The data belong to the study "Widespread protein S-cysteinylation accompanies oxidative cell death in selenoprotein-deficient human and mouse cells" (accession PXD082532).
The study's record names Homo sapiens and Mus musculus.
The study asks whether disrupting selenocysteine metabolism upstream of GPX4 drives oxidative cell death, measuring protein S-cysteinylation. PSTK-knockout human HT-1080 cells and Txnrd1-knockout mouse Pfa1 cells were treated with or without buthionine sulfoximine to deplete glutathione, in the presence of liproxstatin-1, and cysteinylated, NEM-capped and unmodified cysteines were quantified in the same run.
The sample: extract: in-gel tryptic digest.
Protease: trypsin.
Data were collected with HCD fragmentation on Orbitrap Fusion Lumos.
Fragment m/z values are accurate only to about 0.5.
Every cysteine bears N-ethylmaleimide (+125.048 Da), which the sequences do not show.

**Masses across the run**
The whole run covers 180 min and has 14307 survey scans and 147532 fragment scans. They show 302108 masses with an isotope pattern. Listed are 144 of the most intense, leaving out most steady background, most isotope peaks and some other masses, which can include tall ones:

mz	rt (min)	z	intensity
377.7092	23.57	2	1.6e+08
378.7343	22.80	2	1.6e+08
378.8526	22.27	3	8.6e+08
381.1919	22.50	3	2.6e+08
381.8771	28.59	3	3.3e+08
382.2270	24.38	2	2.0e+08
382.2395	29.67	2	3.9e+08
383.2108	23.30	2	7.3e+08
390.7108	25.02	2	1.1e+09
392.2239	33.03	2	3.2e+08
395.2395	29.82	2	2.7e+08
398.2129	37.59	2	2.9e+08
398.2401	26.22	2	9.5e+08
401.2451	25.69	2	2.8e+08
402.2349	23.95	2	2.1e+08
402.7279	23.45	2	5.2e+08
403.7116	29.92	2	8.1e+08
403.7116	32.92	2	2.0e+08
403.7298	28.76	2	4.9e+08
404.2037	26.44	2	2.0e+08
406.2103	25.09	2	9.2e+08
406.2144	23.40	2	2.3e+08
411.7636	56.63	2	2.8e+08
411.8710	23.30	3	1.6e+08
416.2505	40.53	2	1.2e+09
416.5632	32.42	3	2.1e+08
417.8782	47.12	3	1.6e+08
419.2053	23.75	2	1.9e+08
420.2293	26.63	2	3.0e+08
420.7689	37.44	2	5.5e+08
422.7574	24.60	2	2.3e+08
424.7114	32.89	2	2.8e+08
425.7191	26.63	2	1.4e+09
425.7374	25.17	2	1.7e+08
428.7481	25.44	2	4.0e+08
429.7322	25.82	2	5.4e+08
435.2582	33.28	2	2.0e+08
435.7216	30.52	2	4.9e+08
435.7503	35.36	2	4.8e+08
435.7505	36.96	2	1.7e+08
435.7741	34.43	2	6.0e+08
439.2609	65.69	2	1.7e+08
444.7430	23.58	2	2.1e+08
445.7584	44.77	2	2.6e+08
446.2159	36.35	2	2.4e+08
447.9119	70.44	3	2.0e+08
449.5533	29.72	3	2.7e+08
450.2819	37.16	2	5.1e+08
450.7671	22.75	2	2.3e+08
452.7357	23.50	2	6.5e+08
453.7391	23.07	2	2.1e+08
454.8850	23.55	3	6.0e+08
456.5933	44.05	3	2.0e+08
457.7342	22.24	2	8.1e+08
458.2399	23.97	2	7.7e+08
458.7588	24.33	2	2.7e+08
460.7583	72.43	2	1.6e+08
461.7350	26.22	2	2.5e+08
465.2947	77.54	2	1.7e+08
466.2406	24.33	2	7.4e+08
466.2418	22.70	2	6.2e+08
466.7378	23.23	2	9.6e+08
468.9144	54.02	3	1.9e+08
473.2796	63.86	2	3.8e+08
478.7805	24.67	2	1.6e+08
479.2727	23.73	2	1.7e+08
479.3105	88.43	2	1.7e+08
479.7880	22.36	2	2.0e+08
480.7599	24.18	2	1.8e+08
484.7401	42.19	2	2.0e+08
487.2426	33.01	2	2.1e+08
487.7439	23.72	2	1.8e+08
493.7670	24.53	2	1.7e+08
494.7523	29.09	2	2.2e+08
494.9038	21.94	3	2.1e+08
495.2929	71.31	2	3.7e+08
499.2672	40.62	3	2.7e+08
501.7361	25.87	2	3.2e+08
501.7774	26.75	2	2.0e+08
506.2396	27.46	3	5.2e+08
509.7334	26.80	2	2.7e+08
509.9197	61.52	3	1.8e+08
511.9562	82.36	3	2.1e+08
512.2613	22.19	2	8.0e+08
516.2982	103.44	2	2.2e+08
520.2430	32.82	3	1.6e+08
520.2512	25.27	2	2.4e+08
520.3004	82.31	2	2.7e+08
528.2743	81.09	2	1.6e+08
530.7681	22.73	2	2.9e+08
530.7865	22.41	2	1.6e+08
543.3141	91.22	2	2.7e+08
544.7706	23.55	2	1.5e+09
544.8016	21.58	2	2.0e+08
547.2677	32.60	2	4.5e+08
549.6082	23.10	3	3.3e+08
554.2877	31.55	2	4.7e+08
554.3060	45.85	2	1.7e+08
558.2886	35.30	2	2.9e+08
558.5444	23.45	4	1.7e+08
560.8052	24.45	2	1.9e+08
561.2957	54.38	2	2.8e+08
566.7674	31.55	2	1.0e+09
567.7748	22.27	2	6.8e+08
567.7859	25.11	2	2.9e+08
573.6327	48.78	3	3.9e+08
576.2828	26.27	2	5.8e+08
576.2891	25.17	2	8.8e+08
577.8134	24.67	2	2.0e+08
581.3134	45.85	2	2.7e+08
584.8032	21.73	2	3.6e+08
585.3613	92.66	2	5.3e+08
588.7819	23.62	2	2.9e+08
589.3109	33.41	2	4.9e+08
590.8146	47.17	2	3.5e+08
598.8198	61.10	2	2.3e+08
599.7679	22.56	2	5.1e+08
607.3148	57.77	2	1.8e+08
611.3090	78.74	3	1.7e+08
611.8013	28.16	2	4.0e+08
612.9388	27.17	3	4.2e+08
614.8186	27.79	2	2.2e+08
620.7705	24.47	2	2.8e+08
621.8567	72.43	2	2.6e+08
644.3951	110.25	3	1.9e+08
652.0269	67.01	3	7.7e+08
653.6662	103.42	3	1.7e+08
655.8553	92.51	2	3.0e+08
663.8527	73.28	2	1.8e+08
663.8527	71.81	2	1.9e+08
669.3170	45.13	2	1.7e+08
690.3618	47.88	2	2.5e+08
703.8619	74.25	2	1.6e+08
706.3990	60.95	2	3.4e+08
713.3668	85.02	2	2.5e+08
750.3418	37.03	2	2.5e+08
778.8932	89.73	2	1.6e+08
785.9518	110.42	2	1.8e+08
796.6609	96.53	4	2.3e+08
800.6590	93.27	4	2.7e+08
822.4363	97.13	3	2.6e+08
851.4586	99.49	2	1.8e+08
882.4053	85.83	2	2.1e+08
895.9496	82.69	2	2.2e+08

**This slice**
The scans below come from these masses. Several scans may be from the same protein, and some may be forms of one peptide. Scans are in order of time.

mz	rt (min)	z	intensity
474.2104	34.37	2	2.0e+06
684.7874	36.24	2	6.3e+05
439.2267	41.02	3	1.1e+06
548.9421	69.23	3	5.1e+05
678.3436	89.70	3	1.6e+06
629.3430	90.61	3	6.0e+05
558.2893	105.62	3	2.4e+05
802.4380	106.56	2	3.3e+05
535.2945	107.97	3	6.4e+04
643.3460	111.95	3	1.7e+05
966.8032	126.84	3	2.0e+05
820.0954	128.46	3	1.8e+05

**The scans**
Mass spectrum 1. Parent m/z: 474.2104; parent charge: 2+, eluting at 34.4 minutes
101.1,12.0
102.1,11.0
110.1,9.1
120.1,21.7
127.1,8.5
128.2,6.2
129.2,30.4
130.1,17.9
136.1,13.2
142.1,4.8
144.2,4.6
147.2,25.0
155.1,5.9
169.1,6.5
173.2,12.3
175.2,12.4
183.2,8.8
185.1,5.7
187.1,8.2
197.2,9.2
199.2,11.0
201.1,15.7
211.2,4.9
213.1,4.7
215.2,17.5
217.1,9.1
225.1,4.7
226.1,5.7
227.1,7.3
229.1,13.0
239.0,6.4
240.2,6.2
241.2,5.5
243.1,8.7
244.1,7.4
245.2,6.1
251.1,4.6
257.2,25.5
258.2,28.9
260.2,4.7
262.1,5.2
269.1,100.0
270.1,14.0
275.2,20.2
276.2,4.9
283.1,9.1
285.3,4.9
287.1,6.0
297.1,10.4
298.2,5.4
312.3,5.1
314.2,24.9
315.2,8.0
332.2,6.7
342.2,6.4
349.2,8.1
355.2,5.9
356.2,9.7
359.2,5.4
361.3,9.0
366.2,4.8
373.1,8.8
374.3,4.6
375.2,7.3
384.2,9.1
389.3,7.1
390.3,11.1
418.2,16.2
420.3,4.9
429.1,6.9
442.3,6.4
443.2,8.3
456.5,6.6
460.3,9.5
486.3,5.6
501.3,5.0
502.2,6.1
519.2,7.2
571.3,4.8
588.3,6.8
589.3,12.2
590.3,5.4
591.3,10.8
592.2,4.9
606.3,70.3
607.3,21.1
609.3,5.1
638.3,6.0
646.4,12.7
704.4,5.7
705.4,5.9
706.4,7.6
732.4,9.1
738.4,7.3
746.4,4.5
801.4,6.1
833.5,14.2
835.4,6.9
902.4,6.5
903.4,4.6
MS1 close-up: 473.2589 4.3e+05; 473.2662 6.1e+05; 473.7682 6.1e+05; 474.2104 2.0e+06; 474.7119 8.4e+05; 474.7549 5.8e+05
Matched peaks:
m/z 147.2: y1
m/z 275.2: y2
m/z 390.3: y3
m/z 519.2: y4
m/z 606.3: y5
m/z 342.2: b2
m/z 429.1: b3
m/z 801.4: b6
m/z 129.2: y1-H2O
m/z 257.2: y2-H2O
m/z 258.2: y2-NH3
m/z 373.1: y3-NH3
m/z 501.3: y4-H2O
m/z 502.2: y4-NH3
m/z 588.3: y5-H2O
m/z 589.3: y5-NH3
m/z 201.1: a1
m/z 314.2: a2
m/z 590.3: y5-NH3 isotope
m/z 607.3: y5 isotope
Proposed peptide: CISEDQK
How sure: 95%

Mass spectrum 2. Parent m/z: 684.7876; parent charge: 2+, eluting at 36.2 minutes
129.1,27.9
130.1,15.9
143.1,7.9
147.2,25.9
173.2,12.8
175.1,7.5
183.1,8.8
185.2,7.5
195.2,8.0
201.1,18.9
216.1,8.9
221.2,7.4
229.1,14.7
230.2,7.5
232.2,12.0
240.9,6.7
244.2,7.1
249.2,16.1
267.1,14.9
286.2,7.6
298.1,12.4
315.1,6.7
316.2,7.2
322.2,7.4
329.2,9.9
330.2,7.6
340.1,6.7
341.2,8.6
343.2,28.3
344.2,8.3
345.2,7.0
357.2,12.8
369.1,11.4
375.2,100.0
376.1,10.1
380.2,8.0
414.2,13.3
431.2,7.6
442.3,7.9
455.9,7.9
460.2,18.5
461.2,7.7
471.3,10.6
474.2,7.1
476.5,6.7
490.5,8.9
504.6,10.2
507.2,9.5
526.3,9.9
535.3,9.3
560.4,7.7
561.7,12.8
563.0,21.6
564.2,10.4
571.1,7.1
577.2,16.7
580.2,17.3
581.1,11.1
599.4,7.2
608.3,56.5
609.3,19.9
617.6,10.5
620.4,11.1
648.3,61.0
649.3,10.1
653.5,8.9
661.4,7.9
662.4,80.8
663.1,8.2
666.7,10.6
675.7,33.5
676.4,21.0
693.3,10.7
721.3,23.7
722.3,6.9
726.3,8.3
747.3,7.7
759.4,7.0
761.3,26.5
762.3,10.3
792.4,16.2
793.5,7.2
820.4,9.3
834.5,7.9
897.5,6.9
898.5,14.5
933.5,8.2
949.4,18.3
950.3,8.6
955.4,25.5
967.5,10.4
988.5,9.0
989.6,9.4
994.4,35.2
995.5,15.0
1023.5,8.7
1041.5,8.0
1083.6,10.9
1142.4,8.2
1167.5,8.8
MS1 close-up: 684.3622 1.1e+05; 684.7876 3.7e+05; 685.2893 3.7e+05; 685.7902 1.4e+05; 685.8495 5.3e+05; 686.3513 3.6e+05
Matched peaks:
m/z 147.2: y1
m/z 375.2: y2
m/z 577.2: y4
m/z 648.3: y5
m/z 761.3: y6
m/z 898.5: y7
m/z 955.4: y8
m/z 1083.6: y10
m/z 286.2: b2
m/z 343.2: b3
m/z 414.2: b4
m/z 471.3: b5
m/z 608.3: b6
m/z 721.3: b7
m/z 792.4: b8
m/z 994.4: b10
m/z 129.1: y1-H2O
m/z 357.2: y2-H2O
m/z 201.1: a1
m/z 315.1: a3
m/z 675.7: p-H2O++
m/z 376.1: y2 isotope
m/z 609.3: b6 isotope
m/z 649.3: y5 isotope
m/z 722.3: b7 isotope
m/z 762.3: y6 isotope
m/z 793.5: b8 isotope
m/z 995.5: b10 isotope
Proposed peptide: CGGAGHIASDCK
How sure: 99%

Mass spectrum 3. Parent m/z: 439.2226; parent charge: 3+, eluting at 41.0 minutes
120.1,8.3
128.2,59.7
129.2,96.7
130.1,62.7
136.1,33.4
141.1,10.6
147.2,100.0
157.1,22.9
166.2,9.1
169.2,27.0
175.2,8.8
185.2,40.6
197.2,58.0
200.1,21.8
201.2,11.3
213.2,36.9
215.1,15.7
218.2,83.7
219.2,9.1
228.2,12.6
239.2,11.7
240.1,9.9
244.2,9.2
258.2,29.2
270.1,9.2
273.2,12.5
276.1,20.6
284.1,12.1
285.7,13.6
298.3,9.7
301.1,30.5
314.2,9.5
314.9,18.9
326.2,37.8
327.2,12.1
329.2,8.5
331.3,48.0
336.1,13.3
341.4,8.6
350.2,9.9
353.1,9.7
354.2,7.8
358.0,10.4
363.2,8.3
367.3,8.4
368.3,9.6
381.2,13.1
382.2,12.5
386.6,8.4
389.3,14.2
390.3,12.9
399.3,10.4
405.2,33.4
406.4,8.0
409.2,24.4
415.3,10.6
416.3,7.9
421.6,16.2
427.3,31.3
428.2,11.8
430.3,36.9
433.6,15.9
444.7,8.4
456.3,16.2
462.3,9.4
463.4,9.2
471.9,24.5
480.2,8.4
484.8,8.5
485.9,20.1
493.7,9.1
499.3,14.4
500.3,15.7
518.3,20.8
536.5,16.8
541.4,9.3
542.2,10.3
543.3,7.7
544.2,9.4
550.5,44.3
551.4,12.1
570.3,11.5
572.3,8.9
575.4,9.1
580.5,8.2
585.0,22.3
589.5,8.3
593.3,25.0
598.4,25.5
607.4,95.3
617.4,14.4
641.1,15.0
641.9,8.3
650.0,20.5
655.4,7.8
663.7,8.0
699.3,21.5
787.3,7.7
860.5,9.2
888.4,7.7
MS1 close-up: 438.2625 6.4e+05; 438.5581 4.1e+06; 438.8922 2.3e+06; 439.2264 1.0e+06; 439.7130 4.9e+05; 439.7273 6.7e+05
Matched peaks:
m/z 147.2: y1
m/z 276.1: y2
m/z 389.3: y3
m/z 518.3: y4
m/z 617.4: y5
m/z 860.5: y7
m/z 499.3: y8++
m/z 456.3: b3
m/z 570.3: b4
m/z 699.3: b5
m/z 350.2: b5++
m/z 129.2: y1-H2O
m/z 128.2: a1
m/z 136.1: immonium Y
Proposed peptide: [Acetyl]-LYHNEVEIEK
How sure: 90%

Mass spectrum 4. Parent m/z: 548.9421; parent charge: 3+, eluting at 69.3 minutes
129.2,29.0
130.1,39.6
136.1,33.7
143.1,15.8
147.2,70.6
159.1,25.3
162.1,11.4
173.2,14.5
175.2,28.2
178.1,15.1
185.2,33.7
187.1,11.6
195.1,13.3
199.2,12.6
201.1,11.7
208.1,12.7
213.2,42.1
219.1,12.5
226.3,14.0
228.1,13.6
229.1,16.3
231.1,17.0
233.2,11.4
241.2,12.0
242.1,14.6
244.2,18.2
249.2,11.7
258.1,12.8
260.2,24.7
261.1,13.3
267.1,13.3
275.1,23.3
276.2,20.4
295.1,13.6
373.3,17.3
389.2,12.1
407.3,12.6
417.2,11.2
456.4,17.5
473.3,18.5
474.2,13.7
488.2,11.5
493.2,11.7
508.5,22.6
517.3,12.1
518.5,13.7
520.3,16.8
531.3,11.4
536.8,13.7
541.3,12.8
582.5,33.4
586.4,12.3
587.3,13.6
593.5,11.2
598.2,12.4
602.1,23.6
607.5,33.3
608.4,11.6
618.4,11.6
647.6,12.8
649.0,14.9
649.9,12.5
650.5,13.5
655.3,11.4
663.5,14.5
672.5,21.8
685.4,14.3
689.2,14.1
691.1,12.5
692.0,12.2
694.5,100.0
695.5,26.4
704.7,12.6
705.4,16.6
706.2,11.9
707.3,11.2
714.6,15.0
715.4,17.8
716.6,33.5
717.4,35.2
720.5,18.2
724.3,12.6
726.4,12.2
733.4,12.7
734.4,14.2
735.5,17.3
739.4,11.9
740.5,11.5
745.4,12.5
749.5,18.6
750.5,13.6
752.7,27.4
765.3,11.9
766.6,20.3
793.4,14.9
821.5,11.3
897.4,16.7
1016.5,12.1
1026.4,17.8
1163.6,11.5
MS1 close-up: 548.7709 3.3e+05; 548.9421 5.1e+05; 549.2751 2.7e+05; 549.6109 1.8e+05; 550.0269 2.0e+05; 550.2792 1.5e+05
Matched peaks:
m/z 147.2: y1
m/z 389.2: y3
m/z 518.5: y4
m/z 734.4: y6
m/z 897.4: y7
m/z 1026.4: y8
m/z 1163.6: y9
m/z 582.5: y9++
m/z 752.7: y12++
m/z 241.2: b2
m/z 185.2: b3++
m/z 456.4: b7++
m/z 685.4: b11++
m/z 130.1: y1-NH3
m/z 213.2: a2
m/z 136.1: immonium Y
Proposed peptide: [Acetyl]-VVQLHEYSEELEK
How sure: 85%

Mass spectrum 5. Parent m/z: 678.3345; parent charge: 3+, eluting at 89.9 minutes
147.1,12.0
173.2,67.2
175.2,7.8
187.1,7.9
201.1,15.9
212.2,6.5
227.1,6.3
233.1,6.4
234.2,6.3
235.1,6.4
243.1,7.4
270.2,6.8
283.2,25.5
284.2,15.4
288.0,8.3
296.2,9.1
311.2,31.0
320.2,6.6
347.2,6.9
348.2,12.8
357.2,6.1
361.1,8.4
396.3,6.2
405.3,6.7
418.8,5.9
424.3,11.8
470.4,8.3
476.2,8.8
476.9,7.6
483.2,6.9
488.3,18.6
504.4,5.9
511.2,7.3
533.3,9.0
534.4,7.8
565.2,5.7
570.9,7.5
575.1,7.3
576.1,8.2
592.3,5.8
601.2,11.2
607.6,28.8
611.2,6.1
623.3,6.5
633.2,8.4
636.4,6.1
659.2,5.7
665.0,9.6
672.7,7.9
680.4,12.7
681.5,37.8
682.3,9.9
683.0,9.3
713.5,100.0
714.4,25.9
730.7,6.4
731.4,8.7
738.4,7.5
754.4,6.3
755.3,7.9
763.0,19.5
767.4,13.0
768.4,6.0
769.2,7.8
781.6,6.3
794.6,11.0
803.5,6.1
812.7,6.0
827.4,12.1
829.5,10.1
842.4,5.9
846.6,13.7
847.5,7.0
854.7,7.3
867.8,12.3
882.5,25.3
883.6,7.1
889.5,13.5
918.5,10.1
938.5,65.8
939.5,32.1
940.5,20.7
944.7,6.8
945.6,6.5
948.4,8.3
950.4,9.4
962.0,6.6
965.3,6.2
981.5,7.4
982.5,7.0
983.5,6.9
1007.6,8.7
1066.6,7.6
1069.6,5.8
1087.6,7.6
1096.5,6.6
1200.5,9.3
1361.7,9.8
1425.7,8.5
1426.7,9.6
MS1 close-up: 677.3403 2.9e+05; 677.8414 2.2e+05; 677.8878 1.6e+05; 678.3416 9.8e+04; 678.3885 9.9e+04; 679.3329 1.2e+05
Matched peaks:
m/z 147.1: y1
m/z 347.2: y3
m/z 846.6: y7
m/z 1200.5: y10
m/z 601.2: y10++
m/z 981.5: y17++
m/z 201.1: b2
m/z 288.0: b3
m/z 680.4: b13++
m/z 794.6: b14++
m/z 270.2: b3-H2O
m/z 173.2: a2
m/z 847.5: y7 isotope
Proposed peptide: AESLIGVYPEQGDCVISK
How sure: 90%
Also possible: SIFYVPEMKPSMFDVSR 5%
Another sequence also explains some of the peaks.

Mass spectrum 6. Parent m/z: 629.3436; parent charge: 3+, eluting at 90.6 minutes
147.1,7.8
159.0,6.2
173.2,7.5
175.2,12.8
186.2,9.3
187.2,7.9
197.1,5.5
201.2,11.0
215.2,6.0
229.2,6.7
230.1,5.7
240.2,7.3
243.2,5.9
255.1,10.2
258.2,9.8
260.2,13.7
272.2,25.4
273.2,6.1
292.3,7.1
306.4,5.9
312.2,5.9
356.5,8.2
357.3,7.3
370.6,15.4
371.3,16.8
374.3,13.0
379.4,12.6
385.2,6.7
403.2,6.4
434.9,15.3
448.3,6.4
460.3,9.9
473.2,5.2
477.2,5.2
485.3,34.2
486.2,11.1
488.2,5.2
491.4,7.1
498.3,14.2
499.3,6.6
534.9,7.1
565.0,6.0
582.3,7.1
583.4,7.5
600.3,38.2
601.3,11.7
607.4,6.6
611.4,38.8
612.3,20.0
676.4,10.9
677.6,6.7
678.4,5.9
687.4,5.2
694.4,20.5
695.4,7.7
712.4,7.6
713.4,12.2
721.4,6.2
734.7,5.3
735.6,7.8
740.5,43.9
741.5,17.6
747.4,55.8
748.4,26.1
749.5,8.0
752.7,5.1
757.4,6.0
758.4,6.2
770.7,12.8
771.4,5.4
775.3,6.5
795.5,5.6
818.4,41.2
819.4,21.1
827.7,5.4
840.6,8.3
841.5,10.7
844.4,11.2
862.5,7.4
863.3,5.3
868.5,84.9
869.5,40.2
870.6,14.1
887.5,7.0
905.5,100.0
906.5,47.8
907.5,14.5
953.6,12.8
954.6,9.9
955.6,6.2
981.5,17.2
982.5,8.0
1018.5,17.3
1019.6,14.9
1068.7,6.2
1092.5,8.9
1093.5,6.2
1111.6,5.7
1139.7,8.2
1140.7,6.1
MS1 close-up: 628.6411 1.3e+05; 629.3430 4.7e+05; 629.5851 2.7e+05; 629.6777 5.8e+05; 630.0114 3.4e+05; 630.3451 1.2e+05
Matched peaks:
m/z 175.2: y1
m/z 272.2: y2
m/z 371.3: y3
m/z 186.2: y3++
m/z 485.3: y4
m/z 243.2: y4++
m/z 600.3: y5
m/z 747.4: y6
m/z 374.3: y6++
m/z 818.4: y7
m/z 905.5: y8
m/z 1018.5: y9
m/z 385.2: b3
m/z 498.3: b4
m/z 611.4: b5
m/z 740.5: b6
m/z 868.5: b7
m/z 434.9: b7++
m/z 981.5: b8
m/z 491.4: b8++
m/z 1068.7: b9
m/z 534.9: b9++
m/z 1139.7: b10
m/z 758.4: b13++
m/z 255.1: y2-NH3
m/z 582.3: y5-H2O
m/z 887.5: y8-H2O
m/z 486.2: y4 isotope
m/z 601.3: y5 isotope
m/z 612.3: b5 isotope
m/z 741.5: b6 isotope
m/z 748.4: y6 isotope
m/z 819.4: y7 isotope
m/z 869.5: b7 isotope
m/z 906.5: y8 isotope
m/z 982.5: b8 isotope
m/z 1140.7: b10 isotope
Proposed peptide: VRELLEQISAFDNVPR
How sure: 99%

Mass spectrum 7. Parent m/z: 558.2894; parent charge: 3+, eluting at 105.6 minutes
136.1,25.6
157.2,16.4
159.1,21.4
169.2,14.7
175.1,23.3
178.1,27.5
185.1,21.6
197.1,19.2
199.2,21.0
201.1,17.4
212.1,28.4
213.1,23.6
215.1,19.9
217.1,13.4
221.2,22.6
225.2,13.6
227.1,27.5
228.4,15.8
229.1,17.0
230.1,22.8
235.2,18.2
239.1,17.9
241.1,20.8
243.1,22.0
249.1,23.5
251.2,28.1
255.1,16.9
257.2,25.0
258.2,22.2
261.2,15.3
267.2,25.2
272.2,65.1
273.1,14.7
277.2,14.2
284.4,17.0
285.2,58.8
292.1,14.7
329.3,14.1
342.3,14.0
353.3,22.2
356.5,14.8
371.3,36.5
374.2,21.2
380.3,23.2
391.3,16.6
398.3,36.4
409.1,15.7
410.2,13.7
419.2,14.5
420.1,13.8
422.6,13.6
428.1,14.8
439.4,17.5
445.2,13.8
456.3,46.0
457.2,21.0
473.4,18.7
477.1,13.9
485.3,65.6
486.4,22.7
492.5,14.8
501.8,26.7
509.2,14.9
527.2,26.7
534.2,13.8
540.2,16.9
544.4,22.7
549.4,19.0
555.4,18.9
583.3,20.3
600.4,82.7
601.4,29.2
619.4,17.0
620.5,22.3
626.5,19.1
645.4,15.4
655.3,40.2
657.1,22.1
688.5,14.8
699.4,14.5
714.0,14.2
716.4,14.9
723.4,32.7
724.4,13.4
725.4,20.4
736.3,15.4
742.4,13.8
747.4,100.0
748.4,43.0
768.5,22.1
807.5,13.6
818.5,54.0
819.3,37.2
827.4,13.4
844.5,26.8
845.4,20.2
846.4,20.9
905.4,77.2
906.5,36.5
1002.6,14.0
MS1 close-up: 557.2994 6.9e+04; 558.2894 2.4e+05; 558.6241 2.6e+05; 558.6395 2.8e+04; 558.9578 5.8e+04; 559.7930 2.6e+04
Relative to scan 6, the neutral mass is about 213.16 Da lighter. The peaks in common include scan 6's y1, y2, y3, y4, y5, y6, y7 and y8. Shifted by that mass: scan 6's b4 to 285.2 (b2 here), b5 to 398.3 (b3 here), b6 to 527.2 (b4 here), b7 to 655.3 (b5 here), b8 to 768.5 (b6 here).
Matched peaks:
m/z 175.1: y1
m/z 272.2: y2
m/z 371.3: y3
m/z 485.3: y4
m/z 600.4: y5
m/z 747.4: y6
m/z 818.5: y7
m/z 905.4: y8
m/z 285.2: b2
m/z 398.3: b3
m/z 527.2: b4
m/z 655.3: b5
m/z 768.5: b6
m/z 157.2: y1-H2O
m/z 353.3: y3-H2O
m/z 267.2: b2-H2O
m/z 380.3: b3-H2O
m/z 257.2: a2
m/z 486.4: y4 isotope
m/z 601.4: y5 isotope
m/z 748.4: y6 isotope
m/z 906.5: y8 isotope
Proposed peptide: [Acetyl]-ELLEQISAFDNVPR
How sure: 80%

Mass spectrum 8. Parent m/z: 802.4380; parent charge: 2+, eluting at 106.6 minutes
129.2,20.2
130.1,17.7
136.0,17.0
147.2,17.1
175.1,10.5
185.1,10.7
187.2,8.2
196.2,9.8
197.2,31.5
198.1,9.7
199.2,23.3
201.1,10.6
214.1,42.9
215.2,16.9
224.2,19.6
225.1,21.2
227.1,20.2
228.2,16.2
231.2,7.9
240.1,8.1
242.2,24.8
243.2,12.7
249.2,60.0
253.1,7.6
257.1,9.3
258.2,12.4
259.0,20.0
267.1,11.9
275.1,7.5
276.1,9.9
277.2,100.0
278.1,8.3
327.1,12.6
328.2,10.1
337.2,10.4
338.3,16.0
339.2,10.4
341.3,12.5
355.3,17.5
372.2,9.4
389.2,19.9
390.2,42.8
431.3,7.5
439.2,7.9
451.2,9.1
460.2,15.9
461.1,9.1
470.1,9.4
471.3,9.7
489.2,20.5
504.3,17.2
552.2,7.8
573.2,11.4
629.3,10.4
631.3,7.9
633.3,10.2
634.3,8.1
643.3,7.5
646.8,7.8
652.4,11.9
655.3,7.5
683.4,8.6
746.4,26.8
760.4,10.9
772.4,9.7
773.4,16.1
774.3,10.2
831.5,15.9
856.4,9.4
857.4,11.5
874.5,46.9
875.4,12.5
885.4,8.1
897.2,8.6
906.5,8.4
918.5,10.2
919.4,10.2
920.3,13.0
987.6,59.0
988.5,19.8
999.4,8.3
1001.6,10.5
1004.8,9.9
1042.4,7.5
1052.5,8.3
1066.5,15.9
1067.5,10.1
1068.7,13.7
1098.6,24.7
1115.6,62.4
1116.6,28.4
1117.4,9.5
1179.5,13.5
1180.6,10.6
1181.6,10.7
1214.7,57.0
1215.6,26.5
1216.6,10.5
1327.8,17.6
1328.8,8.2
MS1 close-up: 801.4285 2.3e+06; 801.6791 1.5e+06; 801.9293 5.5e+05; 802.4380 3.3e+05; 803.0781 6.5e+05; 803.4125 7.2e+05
Matched peaks:
m/z 175.1: y1
m/z 276.1: y2
m/z 389.2: y3
m/z 504.3: y4
m/z 633.3: y5
m/z 746.4: y6
m/z 874.5: y7
m/z 987.6: y8
m/z 1115.6: y9
m/z 1214.7: y10
m/z 1327.8: y11
m/z 277.2: b2
m/z 390.2: b3
m/z 489.2: b4
m/z 258.2: y2-H2O
m/z 857.4: y7-NH3
m/z 1098.6: y9-NH3
m/z 655.3: y11-H2O++
m/z 471.3: b4-H2O
m/z 249.2: a2
m/z 372.2: b3-H2O or y3-NH3
m/z 136.0: immonium Y
m/z 875.4: y7 isotope
m/z 988.5: y8 isotope
m/z 1116.6: y9 isotope
Proposed peptide: [Acetyl]-AYIVQLQIEDLTR
How sure: 80%

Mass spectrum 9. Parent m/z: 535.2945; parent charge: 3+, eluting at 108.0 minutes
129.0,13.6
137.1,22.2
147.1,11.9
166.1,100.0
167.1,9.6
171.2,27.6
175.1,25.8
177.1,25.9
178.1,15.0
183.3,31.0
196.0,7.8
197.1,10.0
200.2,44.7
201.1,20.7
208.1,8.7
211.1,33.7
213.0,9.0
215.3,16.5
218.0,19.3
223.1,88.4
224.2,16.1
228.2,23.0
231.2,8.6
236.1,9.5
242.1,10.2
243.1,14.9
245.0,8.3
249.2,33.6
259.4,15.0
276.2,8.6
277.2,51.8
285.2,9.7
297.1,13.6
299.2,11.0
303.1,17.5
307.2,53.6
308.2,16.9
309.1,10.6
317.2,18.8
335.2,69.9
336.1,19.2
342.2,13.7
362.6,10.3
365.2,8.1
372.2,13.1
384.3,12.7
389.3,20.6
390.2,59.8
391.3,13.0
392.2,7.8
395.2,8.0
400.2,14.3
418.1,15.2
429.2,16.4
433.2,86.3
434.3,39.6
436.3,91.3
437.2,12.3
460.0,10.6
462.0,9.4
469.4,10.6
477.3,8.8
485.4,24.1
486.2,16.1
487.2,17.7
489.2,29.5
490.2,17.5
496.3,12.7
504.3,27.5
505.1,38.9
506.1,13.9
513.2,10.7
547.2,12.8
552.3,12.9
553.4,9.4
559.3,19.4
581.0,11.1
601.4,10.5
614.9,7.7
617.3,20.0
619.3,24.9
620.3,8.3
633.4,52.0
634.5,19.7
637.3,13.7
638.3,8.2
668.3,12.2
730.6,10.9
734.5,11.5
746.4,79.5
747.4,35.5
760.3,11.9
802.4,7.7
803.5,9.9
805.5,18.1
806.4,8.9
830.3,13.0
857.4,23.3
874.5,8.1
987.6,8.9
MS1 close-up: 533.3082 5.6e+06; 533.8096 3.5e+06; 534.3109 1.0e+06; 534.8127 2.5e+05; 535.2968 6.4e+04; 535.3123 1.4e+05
Matched peaks:
m/z 175.1: y1
m/z 276.2: y2
m/z 389.3: y3
m/z 504.3: y4
m/z 633.4: y5
m/z 746.4: y6
m/z 874.5: y7
m/z 987.6: y8
m/z 277.2: b2
m/z 390.2: b3
m/z 489.2: b4
m/z 617.3: b5
m/z 487.2: y4-NH3
m/z 249.2: a2
m/z 372.2: b3-H2O or y3-NH3
m/z 391.3: b3 isotope
m/z 634.5: y5 isotope
m/z 747.4: y6 isotope
Proposed peptide: [Acetyl]-AYIVQLQIEDLTR
How sure: 85%

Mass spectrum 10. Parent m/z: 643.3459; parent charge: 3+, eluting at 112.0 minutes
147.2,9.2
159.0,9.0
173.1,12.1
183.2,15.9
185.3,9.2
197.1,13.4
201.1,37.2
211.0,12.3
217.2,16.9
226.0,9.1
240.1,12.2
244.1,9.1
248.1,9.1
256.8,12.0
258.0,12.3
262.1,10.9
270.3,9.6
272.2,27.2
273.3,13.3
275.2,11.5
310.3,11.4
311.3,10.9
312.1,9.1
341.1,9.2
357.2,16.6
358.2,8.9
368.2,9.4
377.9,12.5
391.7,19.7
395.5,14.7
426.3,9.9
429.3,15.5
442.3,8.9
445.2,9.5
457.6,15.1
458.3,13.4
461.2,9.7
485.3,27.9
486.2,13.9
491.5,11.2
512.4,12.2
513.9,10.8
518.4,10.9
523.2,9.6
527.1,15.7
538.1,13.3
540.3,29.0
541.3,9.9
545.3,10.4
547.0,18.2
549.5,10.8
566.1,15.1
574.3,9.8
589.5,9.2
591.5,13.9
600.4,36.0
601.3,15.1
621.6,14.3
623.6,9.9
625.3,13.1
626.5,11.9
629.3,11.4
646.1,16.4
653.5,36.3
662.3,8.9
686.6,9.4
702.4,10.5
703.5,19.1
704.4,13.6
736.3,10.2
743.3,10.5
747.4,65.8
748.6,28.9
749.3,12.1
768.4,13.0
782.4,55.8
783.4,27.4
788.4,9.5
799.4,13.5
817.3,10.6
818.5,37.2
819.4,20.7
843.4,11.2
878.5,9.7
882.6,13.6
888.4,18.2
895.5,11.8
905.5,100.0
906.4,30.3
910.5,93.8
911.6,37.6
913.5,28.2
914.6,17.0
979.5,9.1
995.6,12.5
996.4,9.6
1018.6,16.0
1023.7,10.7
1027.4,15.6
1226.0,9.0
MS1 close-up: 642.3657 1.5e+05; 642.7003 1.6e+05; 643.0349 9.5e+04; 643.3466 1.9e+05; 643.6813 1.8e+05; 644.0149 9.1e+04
Matched peaks:
m/z 272.2: y2
m/z 485.3: y4
m/z 600.4: y5
m/z 747.4: y6
m/z 818.5: y7
m/z 905.5: y8
m/z 1018.6: y9
m/z 540.3: b4
m/z 653.5: b5
m/z 782.4: b6
m/z 910.5: b7
m/z 1023.7: b8
m/z 512.4: b8++
m/z 591.5: b10++
m/z 541.3: b4 isotope
m/z 601.3: y5 isotope
m/z 748.6: y6 isotope
m/z 783.4: b6 isotope
m/z 819.4: y7 isotope
m/z 906.4: y8 isotope
m/z 911.6: b7 isotope
Proposed peptide: [Acetyl]-VRELLEQISAFDNVPR
How sure: 45%

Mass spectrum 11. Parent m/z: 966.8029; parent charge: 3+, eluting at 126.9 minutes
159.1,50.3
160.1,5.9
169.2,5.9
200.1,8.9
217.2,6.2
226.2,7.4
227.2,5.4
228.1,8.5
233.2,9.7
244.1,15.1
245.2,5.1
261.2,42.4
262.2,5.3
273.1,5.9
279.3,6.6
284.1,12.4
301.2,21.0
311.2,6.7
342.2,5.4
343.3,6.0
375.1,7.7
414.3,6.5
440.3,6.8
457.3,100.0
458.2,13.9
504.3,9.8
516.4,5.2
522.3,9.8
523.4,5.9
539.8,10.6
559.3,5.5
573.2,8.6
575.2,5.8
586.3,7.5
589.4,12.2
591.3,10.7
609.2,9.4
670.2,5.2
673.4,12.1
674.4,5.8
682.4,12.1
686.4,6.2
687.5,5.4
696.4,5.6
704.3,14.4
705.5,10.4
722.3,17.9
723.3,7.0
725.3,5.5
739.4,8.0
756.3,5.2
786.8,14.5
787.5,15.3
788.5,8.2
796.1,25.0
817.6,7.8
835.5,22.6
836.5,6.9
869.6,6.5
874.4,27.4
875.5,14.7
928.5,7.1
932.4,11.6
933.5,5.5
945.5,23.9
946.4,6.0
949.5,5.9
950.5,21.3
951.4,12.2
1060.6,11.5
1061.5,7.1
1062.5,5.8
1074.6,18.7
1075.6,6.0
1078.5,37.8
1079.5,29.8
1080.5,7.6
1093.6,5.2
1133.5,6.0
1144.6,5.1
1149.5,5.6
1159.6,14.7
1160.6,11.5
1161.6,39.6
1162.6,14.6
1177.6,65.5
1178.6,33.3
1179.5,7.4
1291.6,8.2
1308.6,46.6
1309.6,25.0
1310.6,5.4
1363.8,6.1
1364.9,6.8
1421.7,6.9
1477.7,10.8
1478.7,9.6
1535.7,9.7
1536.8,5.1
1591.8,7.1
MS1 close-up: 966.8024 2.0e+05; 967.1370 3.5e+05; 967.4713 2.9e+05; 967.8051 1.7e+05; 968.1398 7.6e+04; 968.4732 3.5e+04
Matched peaks:
m/z 261.2: y2
m/z 457.3: y4
m/z 586.3: y5
m/z 673.4: y6
m/z 787.5: y7
m/z 874.4: y8
m/z 945.5: y9
m/z 1074.6: y10
m/z 1161.6: y11
m/z 1308.6: y12
m/z 1421.7: y13
m/z 1535.7: y14
m/z 279.3: b2
m/z 522.3: b4
m/z 609.2: b5
m/z 722.3: b6
m/z 835.5: b7
m/z 950.5: b8
m/z 1078.5: b9
m/z 539.8: b9++
m/z 1177.6: b10
m/z 589.4: b10++
m/z 1363.8: b11
m/z 682.4: b11++
m/z 1477.7: b12
m/z 739.4: b12++
m/z 796.1: b13++
m/z 869.6: b14++
m/z 244.1: y2-NH3
m/z 342.2: y3-H2O
m/z 343.3: y3-NH3
m/z 440.3: y4-NH3
m/z 928.5: y9-NH3
m/z 1144.6: y11-NH3
m/z 1291.6: y12-NH3
m/z 375.1: b3-H2O
m/z 504.3: b4-H2O
m/z 591.3: b5-H2O
m/z 704.3: b6-H2O
m/z 932.4: b8-H2O
m/z 1060.6: b9-H2O
m/z 1159.6: b10-H2O
m/z 159.1: immonium W
m/z 458.2: y4 isotope
m/z 674.4: y6 isotope
m/z 723.3: b6 isotope
m/z 788.5: y7 isotope
m/z 836.5: b7 isotope
m/z 875.5: y8 isotope
m/z 946.4: y9 isotope
m/z 951.4: b8 isotope
m/z 1075.6: y10 isotope
m/z 1079.5: b9 isotope
m/z 1162.6: y11 isotope
m/z 1178.6: b10 isotope
m/z 1309.6: y12 isotope
m/z 1478.7: b12 isotope
m/z 1536.8: y14 isotope
Proposed peptide: [Acetyl]-VHNESILDQVWNIFSEASNSEPVNK
How sure: 45%

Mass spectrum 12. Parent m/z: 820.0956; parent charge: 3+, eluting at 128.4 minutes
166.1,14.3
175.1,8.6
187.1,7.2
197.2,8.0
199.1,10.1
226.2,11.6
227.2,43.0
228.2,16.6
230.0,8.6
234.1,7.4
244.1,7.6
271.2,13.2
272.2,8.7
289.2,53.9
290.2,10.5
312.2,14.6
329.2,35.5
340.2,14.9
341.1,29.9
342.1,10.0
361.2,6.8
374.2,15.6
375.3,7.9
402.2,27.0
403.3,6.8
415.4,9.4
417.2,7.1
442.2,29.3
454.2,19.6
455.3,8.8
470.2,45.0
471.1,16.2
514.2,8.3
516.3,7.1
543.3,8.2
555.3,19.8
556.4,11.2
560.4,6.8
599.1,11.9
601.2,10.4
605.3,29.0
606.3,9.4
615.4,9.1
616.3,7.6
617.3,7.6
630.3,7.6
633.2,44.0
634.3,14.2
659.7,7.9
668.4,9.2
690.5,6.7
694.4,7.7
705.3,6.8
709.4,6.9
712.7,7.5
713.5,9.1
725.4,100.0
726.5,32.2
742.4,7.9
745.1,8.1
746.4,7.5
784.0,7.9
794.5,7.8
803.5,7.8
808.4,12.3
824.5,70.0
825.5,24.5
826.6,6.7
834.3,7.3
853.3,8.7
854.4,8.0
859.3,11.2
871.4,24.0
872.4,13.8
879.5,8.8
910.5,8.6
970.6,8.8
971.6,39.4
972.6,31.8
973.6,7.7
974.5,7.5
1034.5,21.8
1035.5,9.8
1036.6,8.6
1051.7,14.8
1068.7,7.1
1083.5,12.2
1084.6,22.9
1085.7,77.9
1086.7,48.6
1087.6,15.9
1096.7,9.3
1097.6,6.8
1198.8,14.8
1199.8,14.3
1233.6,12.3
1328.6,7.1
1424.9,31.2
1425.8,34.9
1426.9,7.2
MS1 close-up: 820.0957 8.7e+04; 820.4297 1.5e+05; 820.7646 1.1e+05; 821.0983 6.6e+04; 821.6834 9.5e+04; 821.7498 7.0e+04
Matched peaks:
m/z 175.1: y1
m/z 272.2: y2
m/z 329.2: y3
m/z 442.2: y4
m/z 555.3: y5
m/z 668.4: y6
m/z 725.4: y7
m/z 824.5: y8
m/z 971.6: y9
m/z 543.3: y10++
m/z 1198.8: y11
m/z 1424.9: y13
m/z 794.5: y14++
m/z 289.2: b2
m/z 402.2: b3
m/z 742.4: b6
m/z 871.4: b7
m/z 1034.5: b8
m/z 312.2: y3-NH3
m/z 1068.7: y10-NH3
m/z 271.2: b2-H2O
m/z 374.2: a3
m/z 1085.7: y10 or y19++
m/z 403.3: b3 isotope
m/z 726.5: y7 isotope
m/z 825.5: y8 isotope
m/z 872.4: b7 isotope
m/z 1035.5: b8 isotope
Proposed peptide: [Acetyl]-VM[Oxidation]IPQDEYPEINFVGLLIGPR
How sure: 80%

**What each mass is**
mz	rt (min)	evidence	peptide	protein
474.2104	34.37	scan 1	CISEDQK	LYAR
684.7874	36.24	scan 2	CGGAGHIASDCK	SF1
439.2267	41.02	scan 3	[Acetyl]-LYHNEVEIEK	SMC1A
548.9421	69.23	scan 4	[Acetyl]-VVQLHEYSEELEK	SMC1A
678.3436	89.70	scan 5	AESLIGVYPEQGDCVISK	SMC1A
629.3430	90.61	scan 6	VRELLEQISAFDNVPR	LYAR
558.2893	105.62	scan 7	[Acetyl]-ELLEQISAFDNVPR (uncertain)	LYAR, if the peptide is right
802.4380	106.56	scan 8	[Acetyl]-AYIVQLQIEDLTR (uncertain)	SF1, if the peptide is right
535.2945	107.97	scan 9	[Acetyl]-AYIVQLQIEDLTR	SF1
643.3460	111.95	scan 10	[Acetyl]-VRELLEQISAFDNVPR (only a guess)	LYAR, if the peptide is right
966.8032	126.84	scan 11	[Acetyl]-VHNESILDQVWNIFSEASNSEPVNK (only a guess)	LYAR, if the peptide is right
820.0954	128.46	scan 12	[Acetyl]-VM[Oxidation]IPQDEYPEINFVGLLIGPR (uncertain)	SF1, if the peptide is right

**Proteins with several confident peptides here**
- Scans 1 and 6: 2 peptides of Cell growth-regulating nucleolar protein (LYAR, Q9NX58, Homo sapiens). These scans cover residues 51-57 and 94-109 of its 379 residues. Scans 7, 10 and 11 may belong here too.
- Scans 2 and 9: 2 peptides of Splicing factor 1 (SF1, Q15637, Homo sapiens). These scans cover residues 51-63 and 282-293 of its 639 residues. Scans 8 and 12 may belong here too.
- Scans 3, 4 and 5: 3 peptides of Structural maintenance of chromosomes protein 1A (SMC1A, Q14683, Homo sapiens). These scans cover residues 111-123, 228-237 and 1197-1214 of its 1233 residues.